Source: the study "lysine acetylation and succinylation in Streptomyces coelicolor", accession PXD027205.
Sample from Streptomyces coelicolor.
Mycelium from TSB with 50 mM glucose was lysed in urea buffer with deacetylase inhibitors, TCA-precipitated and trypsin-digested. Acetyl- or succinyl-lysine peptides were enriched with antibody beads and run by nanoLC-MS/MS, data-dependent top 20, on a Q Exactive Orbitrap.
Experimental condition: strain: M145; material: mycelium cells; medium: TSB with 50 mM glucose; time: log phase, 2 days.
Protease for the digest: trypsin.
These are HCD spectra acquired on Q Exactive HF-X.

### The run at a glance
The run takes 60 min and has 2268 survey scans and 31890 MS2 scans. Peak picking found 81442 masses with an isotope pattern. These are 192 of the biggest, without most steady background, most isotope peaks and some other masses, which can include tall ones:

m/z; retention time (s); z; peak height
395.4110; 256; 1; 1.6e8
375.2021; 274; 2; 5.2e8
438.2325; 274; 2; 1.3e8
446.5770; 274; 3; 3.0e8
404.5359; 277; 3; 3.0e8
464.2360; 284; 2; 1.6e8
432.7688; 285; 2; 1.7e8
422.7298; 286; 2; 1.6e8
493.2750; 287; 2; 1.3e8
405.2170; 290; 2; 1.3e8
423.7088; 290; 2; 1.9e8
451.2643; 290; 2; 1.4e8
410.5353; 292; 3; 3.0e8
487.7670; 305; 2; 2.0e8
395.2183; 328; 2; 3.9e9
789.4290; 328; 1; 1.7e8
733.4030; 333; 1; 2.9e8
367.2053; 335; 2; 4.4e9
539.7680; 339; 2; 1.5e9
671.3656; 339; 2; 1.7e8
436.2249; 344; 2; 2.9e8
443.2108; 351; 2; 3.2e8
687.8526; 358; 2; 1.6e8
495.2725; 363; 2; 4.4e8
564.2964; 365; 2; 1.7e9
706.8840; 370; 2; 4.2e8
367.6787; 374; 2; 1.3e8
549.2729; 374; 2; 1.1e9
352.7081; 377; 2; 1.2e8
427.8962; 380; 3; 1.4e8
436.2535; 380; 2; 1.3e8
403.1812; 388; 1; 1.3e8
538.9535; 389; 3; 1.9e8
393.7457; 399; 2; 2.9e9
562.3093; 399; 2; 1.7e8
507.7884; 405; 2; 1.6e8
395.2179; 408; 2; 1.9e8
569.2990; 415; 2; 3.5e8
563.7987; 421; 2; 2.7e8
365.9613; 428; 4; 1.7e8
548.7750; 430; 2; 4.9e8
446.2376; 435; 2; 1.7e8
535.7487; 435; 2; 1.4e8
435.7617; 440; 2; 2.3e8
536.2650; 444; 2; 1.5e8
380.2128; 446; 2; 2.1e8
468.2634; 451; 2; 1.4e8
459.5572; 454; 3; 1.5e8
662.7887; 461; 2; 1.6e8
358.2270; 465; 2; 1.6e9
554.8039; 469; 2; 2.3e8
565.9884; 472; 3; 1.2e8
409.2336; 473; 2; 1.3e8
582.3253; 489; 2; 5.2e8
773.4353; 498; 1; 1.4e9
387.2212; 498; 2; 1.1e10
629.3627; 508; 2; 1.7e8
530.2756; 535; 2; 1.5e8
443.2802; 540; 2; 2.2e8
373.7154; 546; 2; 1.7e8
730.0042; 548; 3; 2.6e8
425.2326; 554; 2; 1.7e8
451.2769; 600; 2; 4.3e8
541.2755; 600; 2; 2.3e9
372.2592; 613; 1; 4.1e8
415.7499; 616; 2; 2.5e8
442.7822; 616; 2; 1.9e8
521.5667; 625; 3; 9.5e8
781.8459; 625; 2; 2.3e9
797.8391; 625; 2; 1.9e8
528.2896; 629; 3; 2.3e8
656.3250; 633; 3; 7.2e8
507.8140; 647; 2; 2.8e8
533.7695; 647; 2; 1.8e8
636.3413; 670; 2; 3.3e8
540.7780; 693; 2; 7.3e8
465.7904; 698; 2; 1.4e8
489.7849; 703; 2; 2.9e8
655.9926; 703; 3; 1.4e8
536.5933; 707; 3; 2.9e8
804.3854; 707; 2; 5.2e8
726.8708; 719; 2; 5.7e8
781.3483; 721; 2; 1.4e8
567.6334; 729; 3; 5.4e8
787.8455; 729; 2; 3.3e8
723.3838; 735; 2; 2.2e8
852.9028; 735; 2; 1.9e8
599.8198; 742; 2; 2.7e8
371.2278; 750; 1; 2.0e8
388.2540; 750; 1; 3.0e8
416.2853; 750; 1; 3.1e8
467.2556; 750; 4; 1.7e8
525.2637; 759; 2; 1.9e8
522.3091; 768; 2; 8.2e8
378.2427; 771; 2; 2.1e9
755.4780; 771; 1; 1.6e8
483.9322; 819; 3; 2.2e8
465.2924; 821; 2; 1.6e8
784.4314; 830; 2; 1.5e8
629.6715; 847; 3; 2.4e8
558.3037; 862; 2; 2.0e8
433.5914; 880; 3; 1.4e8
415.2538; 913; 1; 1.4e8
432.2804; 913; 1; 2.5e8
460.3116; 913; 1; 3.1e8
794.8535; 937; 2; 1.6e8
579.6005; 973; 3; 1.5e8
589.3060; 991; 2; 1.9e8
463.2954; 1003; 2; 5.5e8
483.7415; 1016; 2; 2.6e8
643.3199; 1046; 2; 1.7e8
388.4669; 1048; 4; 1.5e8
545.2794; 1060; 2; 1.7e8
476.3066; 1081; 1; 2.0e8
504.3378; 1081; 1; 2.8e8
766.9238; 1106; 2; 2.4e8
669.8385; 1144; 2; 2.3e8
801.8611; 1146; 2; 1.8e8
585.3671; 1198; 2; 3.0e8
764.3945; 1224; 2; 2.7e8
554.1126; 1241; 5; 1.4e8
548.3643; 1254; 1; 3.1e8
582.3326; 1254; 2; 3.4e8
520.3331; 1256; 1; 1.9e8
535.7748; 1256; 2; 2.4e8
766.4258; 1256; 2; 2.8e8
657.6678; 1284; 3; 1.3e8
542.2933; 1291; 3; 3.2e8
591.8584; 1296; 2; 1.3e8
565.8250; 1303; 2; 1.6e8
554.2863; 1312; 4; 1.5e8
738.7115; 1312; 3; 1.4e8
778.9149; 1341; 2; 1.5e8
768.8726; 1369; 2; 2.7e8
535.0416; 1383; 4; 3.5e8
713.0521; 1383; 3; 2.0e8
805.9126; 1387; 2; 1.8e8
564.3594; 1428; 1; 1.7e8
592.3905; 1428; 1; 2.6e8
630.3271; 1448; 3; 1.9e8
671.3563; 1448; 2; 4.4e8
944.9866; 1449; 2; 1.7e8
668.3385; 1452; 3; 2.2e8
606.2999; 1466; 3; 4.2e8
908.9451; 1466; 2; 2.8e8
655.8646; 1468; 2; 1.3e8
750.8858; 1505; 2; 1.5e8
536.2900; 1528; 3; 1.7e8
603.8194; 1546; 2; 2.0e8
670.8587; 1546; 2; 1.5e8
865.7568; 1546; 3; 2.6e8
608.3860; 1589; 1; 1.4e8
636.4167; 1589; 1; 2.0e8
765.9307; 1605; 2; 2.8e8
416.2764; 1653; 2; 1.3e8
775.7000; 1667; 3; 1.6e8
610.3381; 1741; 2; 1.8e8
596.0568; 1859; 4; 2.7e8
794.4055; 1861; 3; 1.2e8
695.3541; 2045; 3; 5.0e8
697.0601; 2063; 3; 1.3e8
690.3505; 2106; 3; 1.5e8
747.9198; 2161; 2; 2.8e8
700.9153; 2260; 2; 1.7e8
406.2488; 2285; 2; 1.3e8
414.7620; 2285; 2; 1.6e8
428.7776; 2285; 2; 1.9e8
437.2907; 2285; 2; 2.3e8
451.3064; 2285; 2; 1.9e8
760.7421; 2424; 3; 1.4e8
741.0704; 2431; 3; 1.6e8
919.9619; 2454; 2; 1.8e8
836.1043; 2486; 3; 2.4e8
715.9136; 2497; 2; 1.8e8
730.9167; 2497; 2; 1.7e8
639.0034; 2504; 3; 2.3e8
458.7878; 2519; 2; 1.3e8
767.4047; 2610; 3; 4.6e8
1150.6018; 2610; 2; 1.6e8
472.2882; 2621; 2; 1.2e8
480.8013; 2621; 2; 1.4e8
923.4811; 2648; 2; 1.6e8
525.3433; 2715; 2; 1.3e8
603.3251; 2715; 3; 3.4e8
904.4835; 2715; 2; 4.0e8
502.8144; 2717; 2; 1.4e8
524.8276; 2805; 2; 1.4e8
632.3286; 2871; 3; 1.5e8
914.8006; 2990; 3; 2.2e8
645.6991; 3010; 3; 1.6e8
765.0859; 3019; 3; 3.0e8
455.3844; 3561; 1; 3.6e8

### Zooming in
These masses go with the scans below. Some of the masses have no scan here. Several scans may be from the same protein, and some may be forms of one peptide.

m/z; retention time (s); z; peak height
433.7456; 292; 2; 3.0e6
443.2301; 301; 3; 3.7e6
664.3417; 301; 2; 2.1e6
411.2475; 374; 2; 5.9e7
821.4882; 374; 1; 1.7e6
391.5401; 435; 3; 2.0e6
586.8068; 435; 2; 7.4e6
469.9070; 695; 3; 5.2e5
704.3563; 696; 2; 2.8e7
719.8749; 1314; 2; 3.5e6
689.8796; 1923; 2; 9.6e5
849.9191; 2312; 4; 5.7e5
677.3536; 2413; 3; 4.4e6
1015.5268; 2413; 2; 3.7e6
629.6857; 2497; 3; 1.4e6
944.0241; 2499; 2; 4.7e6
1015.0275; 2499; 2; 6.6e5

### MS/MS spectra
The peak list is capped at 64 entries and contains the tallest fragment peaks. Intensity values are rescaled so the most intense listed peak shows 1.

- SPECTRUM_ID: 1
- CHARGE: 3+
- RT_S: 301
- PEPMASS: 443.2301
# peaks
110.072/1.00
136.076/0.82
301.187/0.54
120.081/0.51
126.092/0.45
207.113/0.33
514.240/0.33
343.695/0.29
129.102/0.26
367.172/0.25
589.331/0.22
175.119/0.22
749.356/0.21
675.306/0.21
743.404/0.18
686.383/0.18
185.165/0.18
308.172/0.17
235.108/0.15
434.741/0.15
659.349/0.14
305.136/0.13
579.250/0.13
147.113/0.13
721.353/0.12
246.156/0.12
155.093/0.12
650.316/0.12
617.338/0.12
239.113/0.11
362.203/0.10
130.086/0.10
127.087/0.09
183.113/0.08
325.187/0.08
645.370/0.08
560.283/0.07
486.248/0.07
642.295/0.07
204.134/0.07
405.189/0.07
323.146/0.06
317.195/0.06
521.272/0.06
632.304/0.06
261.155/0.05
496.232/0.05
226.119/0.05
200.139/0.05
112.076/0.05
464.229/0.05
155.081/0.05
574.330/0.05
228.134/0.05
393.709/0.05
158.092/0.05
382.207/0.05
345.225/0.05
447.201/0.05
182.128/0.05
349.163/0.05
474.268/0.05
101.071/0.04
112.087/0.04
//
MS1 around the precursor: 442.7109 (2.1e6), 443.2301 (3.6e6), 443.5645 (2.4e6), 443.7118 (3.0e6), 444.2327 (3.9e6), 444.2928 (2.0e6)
Potential peptides:
1. HTQFAGPGK(+42.01)TNK, probability 0.99
Source protein: Cytochrome bc1 complex cytochrome b subunit (qcrB, Q9X806)
Peak annotations: 147.113 [y1]; 261.155 [y2]; 362.203 [y3]; 589.331 [y5]; 686.383 [y6]; 343.695 [y6^2]; 743.404 [y7]; 239.113 [b2]; 367.172 [b3]; 514.240 [b4]; 642.295 [b6]; 129.102 [y1-H2O]; 130.086 [y1-NH3]; 349.163 [b3-H2O]; 496.232 [b4-H2O]; 486.248 [a4]; 226.119 [internal AGP]; 325.187 [internal PGK(+42.01)]; 382.207 [internal GPGK(+42.01)]; 101.071 [immonium Q]; 110.072 [immonium H]; 120.081 [immonium F]; 126.092 [immonium K(ac)-NH3]

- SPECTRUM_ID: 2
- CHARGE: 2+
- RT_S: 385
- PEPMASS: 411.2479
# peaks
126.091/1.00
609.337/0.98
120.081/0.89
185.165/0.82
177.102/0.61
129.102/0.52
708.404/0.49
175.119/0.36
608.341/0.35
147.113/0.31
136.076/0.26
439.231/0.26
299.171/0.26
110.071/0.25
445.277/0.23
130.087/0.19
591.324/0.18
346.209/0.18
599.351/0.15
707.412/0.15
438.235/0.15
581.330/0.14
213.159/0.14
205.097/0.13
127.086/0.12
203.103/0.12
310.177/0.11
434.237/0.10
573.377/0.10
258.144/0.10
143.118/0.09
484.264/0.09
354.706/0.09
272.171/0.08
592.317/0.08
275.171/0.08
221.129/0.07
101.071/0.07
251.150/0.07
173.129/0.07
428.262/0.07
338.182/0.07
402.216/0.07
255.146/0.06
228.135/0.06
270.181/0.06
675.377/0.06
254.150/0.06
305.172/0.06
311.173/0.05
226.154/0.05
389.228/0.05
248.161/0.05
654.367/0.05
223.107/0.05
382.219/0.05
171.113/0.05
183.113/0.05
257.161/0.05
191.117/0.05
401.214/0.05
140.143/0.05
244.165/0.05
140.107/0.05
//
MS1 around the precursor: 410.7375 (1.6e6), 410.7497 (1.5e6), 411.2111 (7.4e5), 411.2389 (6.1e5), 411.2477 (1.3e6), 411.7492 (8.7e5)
Potential peptides:
1. LVK(+43.01)GAYK, probability 0.90
Source protein: proline dehydrogenase (SCO5519, Q9Z560)
Peak annotations: 147.113 [y1]; 310.177 [y2]; 438.235 [y4]; 609.337 [y5]; 305.172 [y5^2]; 708.404 [y6]; 354.706 [y6^2]; 213.159 [b2]; 675.377 [b6]; 129.102 [y1-H2O]; 130.087 [y1-NH3]; 185.165 [a2]; 136.076 [immonium Y]

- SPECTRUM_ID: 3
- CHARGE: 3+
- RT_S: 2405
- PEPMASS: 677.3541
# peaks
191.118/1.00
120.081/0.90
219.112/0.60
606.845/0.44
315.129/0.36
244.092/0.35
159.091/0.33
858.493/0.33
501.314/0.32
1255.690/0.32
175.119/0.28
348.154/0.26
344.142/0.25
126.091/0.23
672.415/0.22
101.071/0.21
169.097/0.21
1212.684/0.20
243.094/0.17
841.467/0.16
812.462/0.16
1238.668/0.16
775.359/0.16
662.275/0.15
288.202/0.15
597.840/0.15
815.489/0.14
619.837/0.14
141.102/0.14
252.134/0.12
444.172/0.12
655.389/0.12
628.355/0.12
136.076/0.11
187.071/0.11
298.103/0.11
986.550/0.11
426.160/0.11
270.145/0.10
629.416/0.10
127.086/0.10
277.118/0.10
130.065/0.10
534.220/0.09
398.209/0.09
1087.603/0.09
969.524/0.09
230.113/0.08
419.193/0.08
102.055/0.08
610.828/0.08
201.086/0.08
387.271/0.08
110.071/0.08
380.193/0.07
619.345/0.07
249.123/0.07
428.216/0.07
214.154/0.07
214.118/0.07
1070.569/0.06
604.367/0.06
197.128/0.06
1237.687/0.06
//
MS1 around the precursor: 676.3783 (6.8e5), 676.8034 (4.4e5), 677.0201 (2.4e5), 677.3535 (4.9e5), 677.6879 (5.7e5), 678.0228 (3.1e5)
Potential peptides:
1. AFEADQIPATQWK(+43.01)NVLR, probability 0.90
Source protein: RNA polymerase principal sigma factor HrdB (hrdB, P18183)
Peak annotations: 175.119 [y1]; 288.202 [y2]; 387.271 [y3]; 501.314 [y4]; 672.415 [y5]; 858.493 [y6]; 986.550 [y7]; 1087.603 [y8]; 1255.690 [y10]; 219.112 [b2]; 348.154 [b3]; 419.193 [b4]; 534.220 [b5]; 662.275 [b6]; 775.359 [b7]; 655.389 [y5-NH3]; 841.467 [y6-NH3]; 969.524 [y7-NH3]; 1070.569 [y8-NH3]; 1237.687 [y10-H2O]; 1238.668 [y10-NH3]; 619.345 [y10-H2O^2]; 619.837 [y10-NH3^2]; 191.118 [a2]; 141.102 [internal PA-CO]; 169.097 [internal PA]; 187.071 [internal AD]; 201.086 [internal EA]; 214.118 [internal NV]; 230.113 [internal TQ]; 244.092 [internal DQ]; 249.123 [internal FE-CO]; 252.134 [internal PAT-H2O]; 270.145 [internal PAT]; 277.118 [internal FE]; 315.129 [internal ADQ]; 428.216 [internal ADQI]; 444.172 [internal EADQ]; 101.071 [immonium Q]; 102.055 [immonium E]; 120.081 [immonium F]; 159.091 [immonium W]

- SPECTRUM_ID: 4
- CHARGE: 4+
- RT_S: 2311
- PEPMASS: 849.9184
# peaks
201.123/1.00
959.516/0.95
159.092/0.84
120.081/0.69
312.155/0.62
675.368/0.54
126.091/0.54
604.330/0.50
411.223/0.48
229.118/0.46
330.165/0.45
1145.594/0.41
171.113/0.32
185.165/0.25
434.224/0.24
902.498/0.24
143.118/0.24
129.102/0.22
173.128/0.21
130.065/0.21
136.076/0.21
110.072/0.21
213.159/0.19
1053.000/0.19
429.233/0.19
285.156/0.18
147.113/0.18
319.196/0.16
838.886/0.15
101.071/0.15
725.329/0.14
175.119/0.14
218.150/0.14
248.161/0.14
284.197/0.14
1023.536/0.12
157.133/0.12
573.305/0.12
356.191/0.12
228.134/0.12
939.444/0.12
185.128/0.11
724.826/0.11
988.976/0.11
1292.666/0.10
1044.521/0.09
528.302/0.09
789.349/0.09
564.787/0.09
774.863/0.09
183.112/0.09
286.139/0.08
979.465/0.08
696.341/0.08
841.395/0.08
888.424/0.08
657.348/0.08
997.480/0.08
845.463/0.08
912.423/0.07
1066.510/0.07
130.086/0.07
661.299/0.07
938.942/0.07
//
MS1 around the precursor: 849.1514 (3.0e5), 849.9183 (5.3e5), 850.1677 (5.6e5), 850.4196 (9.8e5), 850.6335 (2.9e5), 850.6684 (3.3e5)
Potential peptides:
1. DLTVVEGPVDHLDHASYQQFWGGK(+42.01)AGIDATK, probability 0.99
Source protein: Decarboxylase SCD69.10 (SCO4490, Q9KYP3)
Peak annotations: 147.113 [y1]; 248.161 [y2]; 319.196 [y3]; 434.224 [y4]; 604.330 [y6]; 675.368 [y7]; 845.463 [y8]; 902.498 [y9]; 959.516 [y10]; 1145.594 [y11]; 573.305 [y11^2]; 1292.666 [y12]; 229.118 [b2]; 330.165 [b3]; 429.233 [b4]; 528.302 [b5]; 657.348 [b6]; 988.976 [b18^2]; 1053.000 [b19^2]; 129.102 [y1-H2O]; 130.086 [y1-NH3]; 564.787 [y11-NH3^2]; 312.155 [b3-H2O]; 411.223 [b4-H2O]; 201.123 [a2]; 171.113 [internal GI]; 228.134 [internal GK(+42.01)]; 285.156 [internal GGK(+42.01)]; 286.139 [internal VEG]; 356.191 [internal GGK(+42.01)A]; 101.071 [immonium Q]; 110.072 [immonium H]; 120.081 [immonium F]; 126.091 [immonium K(ac)-NH3]; 136.076 [immonium Y]; 143.118 [immonium K(ac)]; 159.092 [immonium W]

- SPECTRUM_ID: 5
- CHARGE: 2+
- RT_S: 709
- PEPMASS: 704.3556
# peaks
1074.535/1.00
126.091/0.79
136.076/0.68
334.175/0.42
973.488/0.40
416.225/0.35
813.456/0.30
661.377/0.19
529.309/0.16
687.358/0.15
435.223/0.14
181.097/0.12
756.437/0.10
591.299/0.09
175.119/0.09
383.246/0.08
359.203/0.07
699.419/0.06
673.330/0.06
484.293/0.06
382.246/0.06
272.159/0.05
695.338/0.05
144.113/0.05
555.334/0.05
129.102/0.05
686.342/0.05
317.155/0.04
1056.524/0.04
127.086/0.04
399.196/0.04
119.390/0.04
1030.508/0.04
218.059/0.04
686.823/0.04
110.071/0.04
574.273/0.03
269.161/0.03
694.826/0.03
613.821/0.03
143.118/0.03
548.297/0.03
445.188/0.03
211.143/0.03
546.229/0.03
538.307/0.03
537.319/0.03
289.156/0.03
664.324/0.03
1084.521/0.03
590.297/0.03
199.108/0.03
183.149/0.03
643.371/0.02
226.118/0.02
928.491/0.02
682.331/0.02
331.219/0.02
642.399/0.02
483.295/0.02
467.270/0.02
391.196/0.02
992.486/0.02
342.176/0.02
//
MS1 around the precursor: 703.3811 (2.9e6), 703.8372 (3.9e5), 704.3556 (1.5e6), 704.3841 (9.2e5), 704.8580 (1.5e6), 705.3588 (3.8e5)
Potential peptides:
1. YK(+42.01)TC(+57.02)GGGIIGPSR, probability 0.99
Source protein: Hydrogenase (SCO1073, Q9K426)
Peak annotations: 175.119 [y1]; 359.203 [y3]; 416.225 [y4]; 529.309 [y5]; 642.399 [y6]; 699.419 [y7]; 756.437 [y8]; 813.456 [y9]; 973.488 [y10]; 1074.535 [y11]; 334.175 [b2]; 435.223 [b3]; 992.486 [b9]; 342.176 [y3-NH3]; 399.196 [y4-NH3]; 1056.524 [y11-H2O]; 613.821 [y12-H2O^2]; 218.059 [internal C(+57.02)G]; 272.159 [internal K(+42.01)T]; 126.091 [immonium K(ac)-NH3]; 136.076 [immonium Y]; 143.118 [immonium K(ac)]

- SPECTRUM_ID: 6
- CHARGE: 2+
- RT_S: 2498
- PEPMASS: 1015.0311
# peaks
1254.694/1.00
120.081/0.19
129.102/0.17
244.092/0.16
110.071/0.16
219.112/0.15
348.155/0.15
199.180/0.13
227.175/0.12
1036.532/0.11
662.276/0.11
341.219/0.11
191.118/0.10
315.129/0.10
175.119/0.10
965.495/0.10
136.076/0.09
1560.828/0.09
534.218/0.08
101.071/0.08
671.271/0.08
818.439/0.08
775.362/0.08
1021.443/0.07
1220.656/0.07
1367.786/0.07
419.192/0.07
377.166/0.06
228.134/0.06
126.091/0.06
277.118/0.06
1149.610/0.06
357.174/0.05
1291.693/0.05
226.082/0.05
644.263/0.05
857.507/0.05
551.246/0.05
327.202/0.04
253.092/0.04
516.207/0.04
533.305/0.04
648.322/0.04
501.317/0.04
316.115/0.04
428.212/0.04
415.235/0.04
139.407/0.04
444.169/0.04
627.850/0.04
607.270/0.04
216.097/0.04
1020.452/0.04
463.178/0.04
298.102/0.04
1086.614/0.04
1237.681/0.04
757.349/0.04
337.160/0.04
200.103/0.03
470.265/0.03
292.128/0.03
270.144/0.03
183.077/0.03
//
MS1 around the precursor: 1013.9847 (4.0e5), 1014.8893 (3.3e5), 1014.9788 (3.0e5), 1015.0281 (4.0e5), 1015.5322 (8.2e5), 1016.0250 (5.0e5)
Against scan 3, the neutral mass is about 0.99 Da lighter. The peaks in common include scan 3's b2, b3, b4, b5, b6, b7, y1 and y4. Moved by the same mass: scan 3's y6 to 857.507, y8 to 1086.614, y10 to 1254.694.
Potential peptides:
1. AFEADQIPATQWK(+42.01)NVLR, probability 0.99
Source protein: RNA polymerase principal sigma factor HrdB (hrdB, P18183)
Peak annotations: 175.119 [y1]; 501.317 [y4]; 857.507 [y6]; 1086.614 [y8]; 1254.694 [y10]; 627.850 [y10^2]; 1367.786 [y11]; 219.112 [b2]; 348.155 [b3]; 419.192 [b4]; 534.218 [b5]; 662.276 [b6]; 775.362 [b7]; 1237.681 [y10-NH3]; 516.207 [b5-H2O]; 644.263 [b6-H2O]; 757.349 [b7-H2O]; 191.118 [a2]; 216.097 [internal DQ-CO]; 244.092 [internal DQ]; 270.144 [internal PAT]; 277.118 [internal FE]; 298.102 [internal EAD-H2O]; 315.129 [internal ADQ]; 316.115 [internal EAD]; 327.202 [internal NVL]; 357.174 [internal DQI]; 428.212 [internal ADQI]; 444.169 [internal EADQ]; 463.178 [internal FEAD]; 101.071 [immonium Q]; 120.081 [immonium F]; 126.091 [immonium K(ac)-NH3]

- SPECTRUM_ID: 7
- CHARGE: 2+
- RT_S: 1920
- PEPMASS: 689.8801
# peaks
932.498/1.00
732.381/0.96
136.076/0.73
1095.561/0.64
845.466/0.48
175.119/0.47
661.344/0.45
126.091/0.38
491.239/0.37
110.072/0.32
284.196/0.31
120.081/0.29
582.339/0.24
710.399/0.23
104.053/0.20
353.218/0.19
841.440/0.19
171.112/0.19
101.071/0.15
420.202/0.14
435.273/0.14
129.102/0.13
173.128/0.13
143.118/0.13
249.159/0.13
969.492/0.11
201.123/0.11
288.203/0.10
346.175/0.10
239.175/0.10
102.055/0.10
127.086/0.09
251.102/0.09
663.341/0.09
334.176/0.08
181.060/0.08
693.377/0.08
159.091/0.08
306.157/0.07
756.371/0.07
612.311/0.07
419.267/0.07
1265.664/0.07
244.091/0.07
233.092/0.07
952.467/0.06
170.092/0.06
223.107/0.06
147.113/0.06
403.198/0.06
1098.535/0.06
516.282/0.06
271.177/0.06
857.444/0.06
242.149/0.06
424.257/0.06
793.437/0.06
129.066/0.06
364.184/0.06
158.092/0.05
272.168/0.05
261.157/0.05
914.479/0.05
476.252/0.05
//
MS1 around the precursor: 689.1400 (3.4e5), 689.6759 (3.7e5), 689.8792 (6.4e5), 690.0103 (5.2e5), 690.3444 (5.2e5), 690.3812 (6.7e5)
Potential peptides:
1. LGIYSLAK(+42.01)ANMR, probability 0.99
Source protein: Cytochrome bc1 complex cytochrome b subunit (qcrB, Q9X806)
Peak annotations: 175.119 [y1]; 306.157 [y2]; 420.202 [y3]; 491.239 [y4]; 661.344 [y5]; 732.381 [y6]; 845.466 [y7]; 932.498 [y8]; 1095.561 [y9]; 1265.664 [y11]; 171.112 [b2]; 284.196 [b3]; 158.092 [y1-NH3]; 914.479 [y8-H2O]; 516.282 [b5-H2O]; 143.118 [a2]; 173.128 [internal SL-CO]; 201.123 [internal SL]; 223.107 [internal YS-CO]; 233.092 [internal YS-H2O]; 242.149 [internal AK(+42.01)]; 251.102 [internal YS]; 334.176 [internal GIY]; 346.175 [internal IYS-H2O]; 364.184 [internal IYS]; 104.053 [immonium M]; 126.091 [immonium K(ac)-NH3]; 136.076 [immonium Y]

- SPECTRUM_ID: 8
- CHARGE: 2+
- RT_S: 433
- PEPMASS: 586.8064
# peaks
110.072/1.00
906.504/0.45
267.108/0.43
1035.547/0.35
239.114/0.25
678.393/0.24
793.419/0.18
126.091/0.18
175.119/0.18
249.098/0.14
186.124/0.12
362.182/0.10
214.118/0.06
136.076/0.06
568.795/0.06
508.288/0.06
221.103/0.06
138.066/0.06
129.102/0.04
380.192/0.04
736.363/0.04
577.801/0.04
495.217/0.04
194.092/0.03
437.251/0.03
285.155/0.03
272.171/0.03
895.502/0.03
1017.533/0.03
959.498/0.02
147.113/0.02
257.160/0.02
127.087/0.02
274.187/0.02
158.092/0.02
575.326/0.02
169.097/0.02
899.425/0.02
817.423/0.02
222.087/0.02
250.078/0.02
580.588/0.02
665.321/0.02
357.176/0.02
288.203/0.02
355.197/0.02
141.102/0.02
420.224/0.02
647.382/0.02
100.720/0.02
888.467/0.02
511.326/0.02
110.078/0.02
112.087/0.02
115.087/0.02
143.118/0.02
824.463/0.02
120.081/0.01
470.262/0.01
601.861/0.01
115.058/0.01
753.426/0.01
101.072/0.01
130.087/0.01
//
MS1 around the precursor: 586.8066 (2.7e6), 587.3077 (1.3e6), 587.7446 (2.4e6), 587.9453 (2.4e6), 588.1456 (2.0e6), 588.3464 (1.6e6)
Potential peptides:
1. HEIDK(+42.01)AYVR, probability 0.99
Source protein: proline dehydrogenase (SCO5519, Q9Z560)
Peak annotations: 175.119 [y1]; 274.187 [y2]; 437.251 [y3]; 508.288 [y4]; 678.393 [y5]; 793.419 [y6]; 906.504 [y7]; 1035.547 [y8]; 267.108 [b2]; 380.192 [b3]; 495.217 [b4]; 665.321 [b5]; 736.363 [b6]; 899.425 [b7]; 158.092 [y1-NH3]; 257.160 [y2-NH3]; 420.224 [y3-NH3]; 1017.533 [y8-H2O]; 249.098 [b2-H2O]; 362.182 [b3-H2O]; 239.114 [a2]; 577.801 [prec-H2O^2]; 357.176 [internal DK(+42.01)A]; 470.262 [internal IDK(+42.01)A]; 110.072 [immonium H]; 112.087 [immonium R-NH3]; 126.091 [immonium K(ac)-NH3]; 136.076 [immonium Y]; 143.118 [immonium K(ac)]

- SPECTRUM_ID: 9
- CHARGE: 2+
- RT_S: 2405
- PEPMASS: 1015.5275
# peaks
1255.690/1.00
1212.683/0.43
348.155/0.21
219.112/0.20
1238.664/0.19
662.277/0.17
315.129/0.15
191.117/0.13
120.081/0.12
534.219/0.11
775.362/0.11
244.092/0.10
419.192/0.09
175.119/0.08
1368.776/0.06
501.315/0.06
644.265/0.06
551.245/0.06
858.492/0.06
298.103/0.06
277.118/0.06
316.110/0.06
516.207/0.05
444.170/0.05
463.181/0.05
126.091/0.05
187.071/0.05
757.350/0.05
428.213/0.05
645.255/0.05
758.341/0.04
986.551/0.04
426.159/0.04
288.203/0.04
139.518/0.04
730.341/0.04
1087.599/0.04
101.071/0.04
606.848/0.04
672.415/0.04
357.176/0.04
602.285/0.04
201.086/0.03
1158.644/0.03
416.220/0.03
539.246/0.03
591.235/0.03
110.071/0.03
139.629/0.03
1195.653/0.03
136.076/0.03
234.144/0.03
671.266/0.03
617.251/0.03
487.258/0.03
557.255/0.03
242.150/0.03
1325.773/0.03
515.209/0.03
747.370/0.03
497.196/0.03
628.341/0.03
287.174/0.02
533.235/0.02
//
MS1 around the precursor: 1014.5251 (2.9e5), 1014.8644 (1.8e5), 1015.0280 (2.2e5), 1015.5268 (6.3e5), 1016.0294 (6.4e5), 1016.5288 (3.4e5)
Same neutral mass as scan 3, at another charge and at about the same time. Recurring here: scan 3's y1, y2, y4, y5, y6, y7, y8 and y10.
Potential peptides:
1. AFEADQIPATQWK(+43.01)NVLR, probability 0.90
Source protein: RNA polymerase principal sigma factor HrdB (hrdB, P18183)
Peak annotations: 175.119 [y1]; 288.203 [y2]; 501.315 [y4]; 672.415 [y5]; 858.492 [y6]; 986.551 [y7]; 1087.599 [y8]; 1158.644 [y9]; 1255.690 [y10]; 1368.776 [y11]; 219.112 [b2]; 348.155 [b3]; 419.192 [b4]; 534.219 [b5]; 662.277 [b6]; 775.362 [b7]; 1238.664 [y10-NH3]; 516.207 [b5-H2O]; 644.265 [b6-H2O]; 645.255 [b6-NH3]; 757.350 [b7-H2O]; 758.341 [b7-NH3]; 191.117 [a2]; 747.370 [a7]; 187.071 [internal AD]; 201.086 [internal EA]; 242.150 [internal QI]; 244.092 [internal DQ]; 277.118 [internal FE]; 315.129 [internal ADQ]; 357.176 [internal DQI]; 428.213 [internal ADQI]; 444.170 [internal EADQ]; 463.181 [internal FEAD]; 101.071 [immonium Q]; 120.081 [immonium F]

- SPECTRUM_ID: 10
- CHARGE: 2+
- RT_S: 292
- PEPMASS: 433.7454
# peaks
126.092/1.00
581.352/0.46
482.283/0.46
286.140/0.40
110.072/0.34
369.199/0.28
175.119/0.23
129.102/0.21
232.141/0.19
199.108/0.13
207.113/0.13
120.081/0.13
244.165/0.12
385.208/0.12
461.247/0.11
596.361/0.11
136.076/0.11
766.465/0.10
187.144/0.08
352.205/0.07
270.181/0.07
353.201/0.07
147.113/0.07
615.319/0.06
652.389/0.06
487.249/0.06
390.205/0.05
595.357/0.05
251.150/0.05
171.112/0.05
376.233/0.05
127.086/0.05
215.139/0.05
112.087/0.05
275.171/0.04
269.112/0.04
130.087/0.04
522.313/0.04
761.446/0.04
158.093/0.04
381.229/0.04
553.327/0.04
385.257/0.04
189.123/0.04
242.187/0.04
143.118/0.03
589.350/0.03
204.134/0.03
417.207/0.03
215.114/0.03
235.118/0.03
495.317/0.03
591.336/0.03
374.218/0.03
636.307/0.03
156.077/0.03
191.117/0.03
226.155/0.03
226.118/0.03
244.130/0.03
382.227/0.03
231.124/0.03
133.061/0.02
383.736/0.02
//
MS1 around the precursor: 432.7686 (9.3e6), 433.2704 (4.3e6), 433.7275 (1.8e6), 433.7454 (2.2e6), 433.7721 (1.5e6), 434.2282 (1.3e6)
Potential peptides:
1. DK(+42.01)VLHGR, probability 0.98
Source protein: Cytochrome bc1 complex cytochrome b subunit (qcrB, Q9X806)
Peak annotations: 175.119 [y1]; 232.141 [y2]; 369.199 [y3]; 482.283 [y4]; 581.352 [y5]; 376.233 [y6^2]; 286.140 [b2]; 385.208 [b3]; 158.093 [y1-NH3]; 215.114 [y2-NH3]; 269.112 [b2-NH3]; 242.187 [internal K(+42.01)V-CO]; 251.150 [internal LH]; 270.181 [internal K(+42.01)V]; 110.072 [immonium H]; 112.087 [immonium R-NH3]; 126.092 [immonium K(ac)-NH3]; 143.118 [immonium K(ac)]

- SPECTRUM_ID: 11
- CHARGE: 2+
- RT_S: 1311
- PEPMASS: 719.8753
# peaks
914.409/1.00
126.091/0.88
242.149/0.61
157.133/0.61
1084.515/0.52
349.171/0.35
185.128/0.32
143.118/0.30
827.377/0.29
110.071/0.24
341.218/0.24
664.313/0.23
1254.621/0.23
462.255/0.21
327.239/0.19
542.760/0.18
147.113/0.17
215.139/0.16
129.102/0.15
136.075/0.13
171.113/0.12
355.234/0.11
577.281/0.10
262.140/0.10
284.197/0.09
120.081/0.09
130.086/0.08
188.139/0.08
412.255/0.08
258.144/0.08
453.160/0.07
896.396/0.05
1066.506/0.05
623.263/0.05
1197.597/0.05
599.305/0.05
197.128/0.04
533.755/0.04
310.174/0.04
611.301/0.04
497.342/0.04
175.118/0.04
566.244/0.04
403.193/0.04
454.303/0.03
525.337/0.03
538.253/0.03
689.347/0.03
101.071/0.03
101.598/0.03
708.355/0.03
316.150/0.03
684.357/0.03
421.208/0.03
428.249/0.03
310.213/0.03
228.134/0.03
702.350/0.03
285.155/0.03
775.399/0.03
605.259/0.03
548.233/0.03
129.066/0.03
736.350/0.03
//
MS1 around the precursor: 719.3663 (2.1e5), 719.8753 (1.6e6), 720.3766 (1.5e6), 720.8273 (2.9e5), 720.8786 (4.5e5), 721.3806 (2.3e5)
Potential peptides:
1. ALGLK(+42.01)SYSDISDK, probability 0.99
Source protein: Decarboxylase SCD69.10 (SCO4490, Q9KYP3)
Peak annotations: 147.113 [y1]; 262.140 [y2]; 349.171 [y3]; 462.255 [y4]; 577.281 [y5]; 664.313 [y6]; 827.377 [y7]; 914.409 [y8]; 1084.515 [y9]; 542.760 [y9^2]; 1197.597 [y10]; 599.305 [y10^2]; 1254.621 [y11]; 684.357 [y12^2]; 185.128 [b2]; 242.149 [b3]; 355.234 [b4]; 525.337 [b5]; 129.102 [y1-H2O]; 130.086 [y1-NH3]; 896.396 [y8-H2O]; 1066.506 [y9-H2O]; 533.755 [y9-H2O^2]; 157.133 [a2]; 327.239 [a4]; 497.342 [a5]; 171.113 [internal LG]; 258.144 [internal K(+42.01)S]; 284.197 [internal LK(+42.01)]; 316.150 [internal SDI]; 341.218 [internal GLK(+42.01)]; 421.208 [internal K(+42.01)SY]; 428.249 [internal GLK(+42.01)S]; 453.160 [internal SYSD]; 454.303 [internal LGLK(+42.01)]; 126.091 [immonium K(ac)-NH3]; 136.075 [immonium Y]; 143.118 [immonium K(ac)]

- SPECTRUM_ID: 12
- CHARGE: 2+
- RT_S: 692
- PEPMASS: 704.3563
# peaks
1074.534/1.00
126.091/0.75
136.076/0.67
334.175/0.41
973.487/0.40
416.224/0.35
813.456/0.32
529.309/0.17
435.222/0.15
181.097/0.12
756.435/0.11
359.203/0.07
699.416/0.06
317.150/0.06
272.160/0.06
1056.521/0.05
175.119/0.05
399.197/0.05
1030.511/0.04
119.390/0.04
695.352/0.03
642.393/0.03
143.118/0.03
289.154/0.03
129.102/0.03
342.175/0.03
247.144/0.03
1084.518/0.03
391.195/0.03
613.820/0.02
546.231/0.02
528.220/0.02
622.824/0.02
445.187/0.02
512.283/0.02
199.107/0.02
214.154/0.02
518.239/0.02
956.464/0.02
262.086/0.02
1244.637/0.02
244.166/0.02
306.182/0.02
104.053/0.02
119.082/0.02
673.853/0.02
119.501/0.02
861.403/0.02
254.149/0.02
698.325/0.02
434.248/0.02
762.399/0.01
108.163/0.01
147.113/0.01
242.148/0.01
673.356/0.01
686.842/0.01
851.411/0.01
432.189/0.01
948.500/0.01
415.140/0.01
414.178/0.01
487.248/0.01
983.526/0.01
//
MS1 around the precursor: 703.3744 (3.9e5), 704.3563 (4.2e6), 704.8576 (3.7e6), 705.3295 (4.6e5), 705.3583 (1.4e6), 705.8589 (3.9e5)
Same precursor as scan 5 and at about the same time. Recurring here: that scan's y4, y5, y6, y7, y8, y9, y10 and y11.
Potential peptides:
1. YK(+42.01)TC(+57.02)GGGIIGPSR, probability 0.99
Source protein: Hydrogenase (SCO1073, Q9K426)
Peak annotations: 175.119 [y1]; 359.203 [y3]; 416.224 [y4]; 529.309 [y5]; 642.393 [y6]; 699.416 [y7]; 756.435 [y8]; 813.456 [y9]; 973.487 [y10]; 487.248 [y10^2]; 1074.534 [y11]; 1244.637 [y12]; 622.824 [y12^2]; 334.175 [b2]; 435.222 [b3]; 342.175 [y3-NH3]; 399.197 [y4-NH3]; 512.283 [y5-NH3]; 956.464 [y10-NH3]; 1056.521 [y11-H2O]; 613.820 [y12-H2O^2]; 317.150 [b2-NH3]; 306.182 [a2]; 695.352 [prec-H2O^2]; 244.166 [internal K(+42.01)T-CO]; 254.149 [internal K(+42.01)T-H2O]; 262.086 [internal TC(+57.02)]; 272.160 [internal K(+42.01)T]; 414.178 [internal K(+42.01)TC(+57.02)-H2O]; 432.189 [internal K(+42.01)TC(+57.02)]; 126.091 [immonium K(ac)-NH3]; 136.076 [immonium Y]; 143.118 [immonium K(ac)]

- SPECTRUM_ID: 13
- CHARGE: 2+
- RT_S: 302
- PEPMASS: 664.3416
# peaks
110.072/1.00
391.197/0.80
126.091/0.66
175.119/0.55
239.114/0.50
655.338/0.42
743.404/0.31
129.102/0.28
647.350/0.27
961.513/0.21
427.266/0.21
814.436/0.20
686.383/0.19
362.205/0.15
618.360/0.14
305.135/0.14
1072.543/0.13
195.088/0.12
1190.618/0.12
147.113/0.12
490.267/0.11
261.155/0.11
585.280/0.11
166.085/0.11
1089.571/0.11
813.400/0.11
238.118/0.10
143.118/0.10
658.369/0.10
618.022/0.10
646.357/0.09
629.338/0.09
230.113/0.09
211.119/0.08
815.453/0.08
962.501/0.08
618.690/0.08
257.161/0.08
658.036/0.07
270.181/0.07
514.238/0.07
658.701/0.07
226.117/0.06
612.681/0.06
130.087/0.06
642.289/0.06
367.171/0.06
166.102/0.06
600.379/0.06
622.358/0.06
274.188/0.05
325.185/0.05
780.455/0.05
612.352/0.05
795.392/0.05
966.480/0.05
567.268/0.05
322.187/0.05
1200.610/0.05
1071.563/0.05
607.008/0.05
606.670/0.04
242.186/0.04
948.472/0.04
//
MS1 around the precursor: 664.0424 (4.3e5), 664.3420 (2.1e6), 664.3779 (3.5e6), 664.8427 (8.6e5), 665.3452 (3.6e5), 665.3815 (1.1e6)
The same neutral mass as scan 1, at another charge and at about the same time. Recurring here: that scan's b3, b4, b6, y1, y2, y3, y6 and y7.
Potential peptides:
1. HTQFAGPGK(+42.01)TNK, probability 0.99
Source protein: Cytochrome bc1 complex cytochrome b subunit (qcrB, Q9X806)
Peak annotations: 147.113 [y1]; 261.155 [y2]; 362.205 [y3]; 686.383 [y6]; 743.404 [y7]; 814.436 [y8]; 961.513 [y9]; 1089.571 [y10]; 1190.618 [y11]; 239.114 [b2]; 367.171 [b3]; 514.238 [b4]; 585.280 [b5]; 642.289 [b6]; 966.480 [b9]; 129.102 [y1-H2O]; 130.087 [y1-NH3]; 1071.563 [y10-H2O]; 1072.543 [y10-NH3]; 567.268 [b5-H2O]; 948.472 [b9-H2O]; 211.119 [a2]; 655.338 [prec-H2O^2]; 226.117 [internal AGP]; 230.113 [internal TQ]; 325.185 [internal PGK(+42.01)]; 110.072 [immonium H]; 126.091 [immonium K(ac)-NH3]; 143.118 [immonium K(ac)]

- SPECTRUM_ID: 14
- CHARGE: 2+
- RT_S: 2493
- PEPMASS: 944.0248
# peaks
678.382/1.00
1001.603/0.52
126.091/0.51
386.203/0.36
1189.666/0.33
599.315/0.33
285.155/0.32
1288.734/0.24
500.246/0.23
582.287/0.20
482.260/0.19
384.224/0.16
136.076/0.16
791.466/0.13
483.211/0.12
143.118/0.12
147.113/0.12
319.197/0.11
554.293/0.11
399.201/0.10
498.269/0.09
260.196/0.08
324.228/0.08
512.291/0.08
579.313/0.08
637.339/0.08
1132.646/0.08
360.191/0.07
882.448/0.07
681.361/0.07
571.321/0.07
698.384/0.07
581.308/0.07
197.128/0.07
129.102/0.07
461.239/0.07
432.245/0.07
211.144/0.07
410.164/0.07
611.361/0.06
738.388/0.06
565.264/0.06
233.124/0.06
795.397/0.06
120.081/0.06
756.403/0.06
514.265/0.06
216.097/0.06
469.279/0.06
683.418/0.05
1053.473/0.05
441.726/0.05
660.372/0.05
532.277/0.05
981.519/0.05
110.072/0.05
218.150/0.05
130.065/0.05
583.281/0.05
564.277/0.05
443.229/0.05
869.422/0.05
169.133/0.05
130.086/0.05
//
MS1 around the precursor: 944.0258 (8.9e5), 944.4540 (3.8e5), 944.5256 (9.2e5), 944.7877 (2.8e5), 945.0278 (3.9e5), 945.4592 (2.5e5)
Potential peptides:
1. TNK(+42.01)NVVGMPLLPVYTAK, probability 0.99
Source protein: Cytochrome bc1 complex cytochrome b subunit (qcrB, Q9X806)
Peak annotations: 147.113 [y1]; 218.150 [y2]; 319.197 [y3]; 482.260 [y4]; 678.382 [y6]; 791.466 [y7]; 1001.603 [y9]; 1132.646 [y10]; 1189.666 [y11]; 1288.734 [y12]; 216.097 [b2]; 386.203 [b3]; 500.246 [b4]; 599.315 [b5]; 698.384 [b6]; 129.102 [y1-H2O]; 130.086 [y1-NH3]; 660.372 [y6-H2O]; 581.308 [b5-H2O]; 582.287 [b5-NH3]; 681.361 [b6-NH3]; 869.422 [b8-NH3]; 571.321 [a5]; 169.133 [internal PV-CO]; 197.128 [internal PV]; 211.144 [internal PL]; 285.155 [internal NK(+42.01)]; 324.228 [internal PLL]; 360.191 [internal PVY]; 384.224 [internal K(+42.01)NV]; 399.201 [internal NK(+42.01)N]; 461.239 [internal PVYT]; 498.269 [internal NK(+42.01)NV]; 532.277 [internal PVYTA]; 126.091 [immonium K(ac)-NH3]; 136.076 [immonium Y]; 143.118 [immonium K(ac)]

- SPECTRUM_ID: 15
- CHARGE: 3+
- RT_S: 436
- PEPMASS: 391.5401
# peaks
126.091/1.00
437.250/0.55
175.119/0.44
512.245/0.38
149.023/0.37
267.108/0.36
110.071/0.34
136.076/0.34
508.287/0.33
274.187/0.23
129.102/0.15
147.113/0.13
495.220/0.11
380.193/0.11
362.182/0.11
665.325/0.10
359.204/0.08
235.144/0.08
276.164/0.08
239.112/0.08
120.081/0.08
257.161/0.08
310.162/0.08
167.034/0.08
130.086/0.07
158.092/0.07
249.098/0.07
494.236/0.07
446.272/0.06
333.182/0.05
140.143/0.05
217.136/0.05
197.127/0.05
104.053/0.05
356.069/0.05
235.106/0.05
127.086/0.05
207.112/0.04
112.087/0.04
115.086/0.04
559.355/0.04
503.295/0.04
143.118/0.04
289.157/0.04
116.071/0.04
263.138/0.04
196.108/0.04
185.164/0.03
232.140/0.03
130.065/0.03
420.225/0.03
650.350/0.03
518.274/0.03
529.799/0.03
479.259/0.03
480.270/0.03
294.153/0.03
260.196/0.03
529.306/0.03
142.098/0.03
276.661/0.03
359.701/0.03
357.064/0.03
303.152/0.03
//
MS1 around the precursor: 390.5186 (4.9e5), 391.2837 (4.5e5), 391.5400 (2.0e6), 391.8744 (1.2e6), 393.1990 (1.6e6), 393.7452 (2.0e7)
The same neutral mass as scan 8, at another charge and at about the same time. The peaks in common include scan 8's b2, b3, b4, b5, y1, y2, y3 and y4.
Potential peptides:
1. HEIDK(+42.01)AYVR, probability 0.99
Source protein: proline dehydrogenase (SCO5519, Q9Z560)
Peak annotations: 175.119 [y1]; 274.187 [y2]; 437.250 [y3]; 508.287 [y4]; 518.274 [y8^2]; 267.108 [b2]; 380.193 [b3]; 495.220 [b4]; 665.325 [b5]; 158.092 [y1-NH3]; 257.161 [y2-NH3]; 420.225 [y3-NH3]; 249.098 [b2-H2O]; 362.182 [b3-H2O]; 239.112 [a2]; 207.112 [internal AY-CO]; 235.106 [internal AY]; 235.144 [internal YV-CO]; 263.138 [internal YV]; 110.071 [immonium H]; 112.087 [immonium R-NH3]; 126.091 [immonium K(ac)-NH3]; 136.076 [immonium Y]; 143.118 [immonium K(ac)]

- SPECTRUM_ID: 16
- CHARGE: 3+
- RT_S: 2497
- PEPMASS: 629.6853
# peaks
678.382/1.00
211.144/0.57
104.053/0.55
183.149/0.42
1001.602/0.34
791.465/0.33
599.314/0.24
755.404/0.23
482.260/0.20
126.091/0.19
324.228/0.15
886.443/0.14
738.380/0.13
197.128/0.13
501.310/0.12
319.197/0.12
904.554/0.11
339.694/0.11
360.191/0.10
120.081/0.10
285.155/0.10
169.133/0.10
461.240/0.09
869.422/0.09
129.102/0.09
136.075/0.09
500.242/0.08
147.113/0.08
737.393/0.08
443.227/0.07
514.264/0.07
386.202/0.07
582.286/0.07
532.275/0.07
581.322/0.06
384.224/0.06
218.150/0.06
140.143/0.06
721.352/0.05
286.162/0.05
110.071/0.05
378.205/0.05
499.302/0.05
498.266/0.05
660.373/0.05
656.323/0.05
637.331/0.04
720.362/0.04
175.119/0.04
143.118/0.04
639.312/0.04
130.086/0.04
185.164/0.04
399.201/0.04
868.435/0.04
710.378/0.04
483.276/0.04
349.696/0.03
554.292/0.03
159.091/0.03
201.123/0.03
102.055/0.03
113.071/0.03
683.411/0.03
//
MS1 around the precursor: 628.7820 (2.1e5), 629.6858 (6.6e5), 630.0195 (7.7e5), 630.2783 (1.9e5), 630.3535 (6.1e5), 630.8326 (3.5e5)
The same neutral mass as scan 14, at another charge and at about the same time. The peaks in common include that scan's b5, y1, y2, y3, y4, y6, y7 and y9.
Potential peptides:
1. TNK(+42.01)NVVGMPLLPVYTAK, probability 0.98
Source protein: Cytochrome bc1 complex cytochrome b subunit (qcrB, Q9X806)
Peak annotations: 147.113 [y1]; 218.150 [y2]; 319.197 [y3]; 482.260 [y4]; 678.382 [y6]; 339.694 [y6^2]; 791.465 [y7]; 904.554 [y8]; 1001.602 [y9]; 501.310 [y9^2]; 386.202 [b3]; 500.242 [b4]; 599.314 [b5]; 349.696 [b6^2]; 755.404 [b7]; 378.205 [b7^2]; 886.443 [b8]; 129.102 [y1-H2O]; 130.086 [y1-NH3]; 201.123 [y2-NH3]; 660.373 [y6-H2O]; 582.286 [b5-NH3]; 737.393 [b7-H2O]; 738.380 [b7-NH3]; 868.435 [b8-H2O]; 869.422 [b8-NH3]; 169.133 [internal PV-CO]; 183.149 [internal PL-CO]; 197.128 [internal PV]; 211.144 [internal PL]; 285.155 [internal NK(+42.01)]; 324.228 [internal PLL]; 360.191 [internal PVY]; 384.224 [internal K(+42.01)NV]; 399.201 [internal NK(+42.01)N]; 461.240 [internal PVYT]; 498.266 [internal NK(+42.01)NV]; 532.275 [internal PVYTA]; 683.411 [internal PLLPVY]; 104.053 [immonium M]; 126.091 [immonium K(ac)-NH3]; 136.075 [immonium Y]; 143.118 [immonium K(ac)]

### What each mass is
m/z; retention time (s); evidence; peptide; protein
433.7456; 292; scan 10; DK(+42.01)VLHGR; qcrB
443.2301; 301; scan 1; HTQFAGPGK(+42.01)TNK; qcrB
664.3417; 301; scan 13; HTQFAGPGK(+42.01)TNK; qcrB
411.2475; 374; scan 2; LVK(+43.01)GAYK; proline dehydrogenase (Q9Z560)
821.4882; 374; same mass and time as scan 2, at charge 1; LVK(+43.01)GAYK; proline dehydrogenase (Q9Z560)
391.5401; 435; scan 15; HEIDK(+42.01)AYVR; proline dehydrogenase (Q9Z560)
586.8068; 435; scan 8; HEIDK(+42.01)AYVR; proline dehydrogenase (Q9Z560)
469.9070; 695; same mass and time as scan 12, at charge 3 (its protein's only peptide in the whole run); YK(+42.01)TC(+57.02)GGGIIGPSR; Hydrogenase (Q9K426) (rests on one peptide)
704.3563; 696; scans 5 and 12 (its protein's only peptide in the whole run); YK(+42.01)TC(+57.02)GGGIIGPSR; Hydrogenase (Q9K426) (rests on one peptide)
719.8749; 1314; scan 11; ALGLK(+42.01)SYSDISDK; Decarboxylase SCD69.10 (Q9KYP3)
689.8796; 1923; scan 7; LGIYSLAK(+42.01)ANMR; qcrB
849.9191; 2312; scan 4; DLTVVEGPVDHLDHASYQQFWGGK(+42.01)AGIDATK; Decarboxylase SCD69.10 (Q9KYP3)
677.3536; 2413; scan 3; AFEADQIPATQWK(+43.01)NVLR; hrdB
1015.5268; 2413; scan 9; AFEADQIPATQWK(+43.01)NVLR; hrdB
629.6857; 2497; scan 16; TNK(+42.01)NVVGMPLLPVYTAK; qcrB
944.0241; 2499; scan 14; TNK(+42.01)NVVGMPLLPVYTAK; qcrB
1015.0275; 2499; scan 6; AFEADQIPATQWK(+42.01)NVLR; hrdB

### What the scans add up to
- Scans 1, 7, 10, 13, 14 and 16: 4 peptides of Cytochrome bc1 complex cytochrome b subunit (qcrB, Q9X806). These scans cover residues 29-40, 243-268 and 448-454 of its 545 residues.
- Scans 2, 8 and 15: 2 peptides of proline dehydrogenase (SCO5519, Q9Z560). These scans cover residues 185-191 and 202-210 of its 308 residues.
- Scans 4 and 11: 2 peptides of Decarboxylase SCD69.10 (SCO4490, Q9KYP3). These scans cover residues 73-85 and 419-449 of its 485 residues.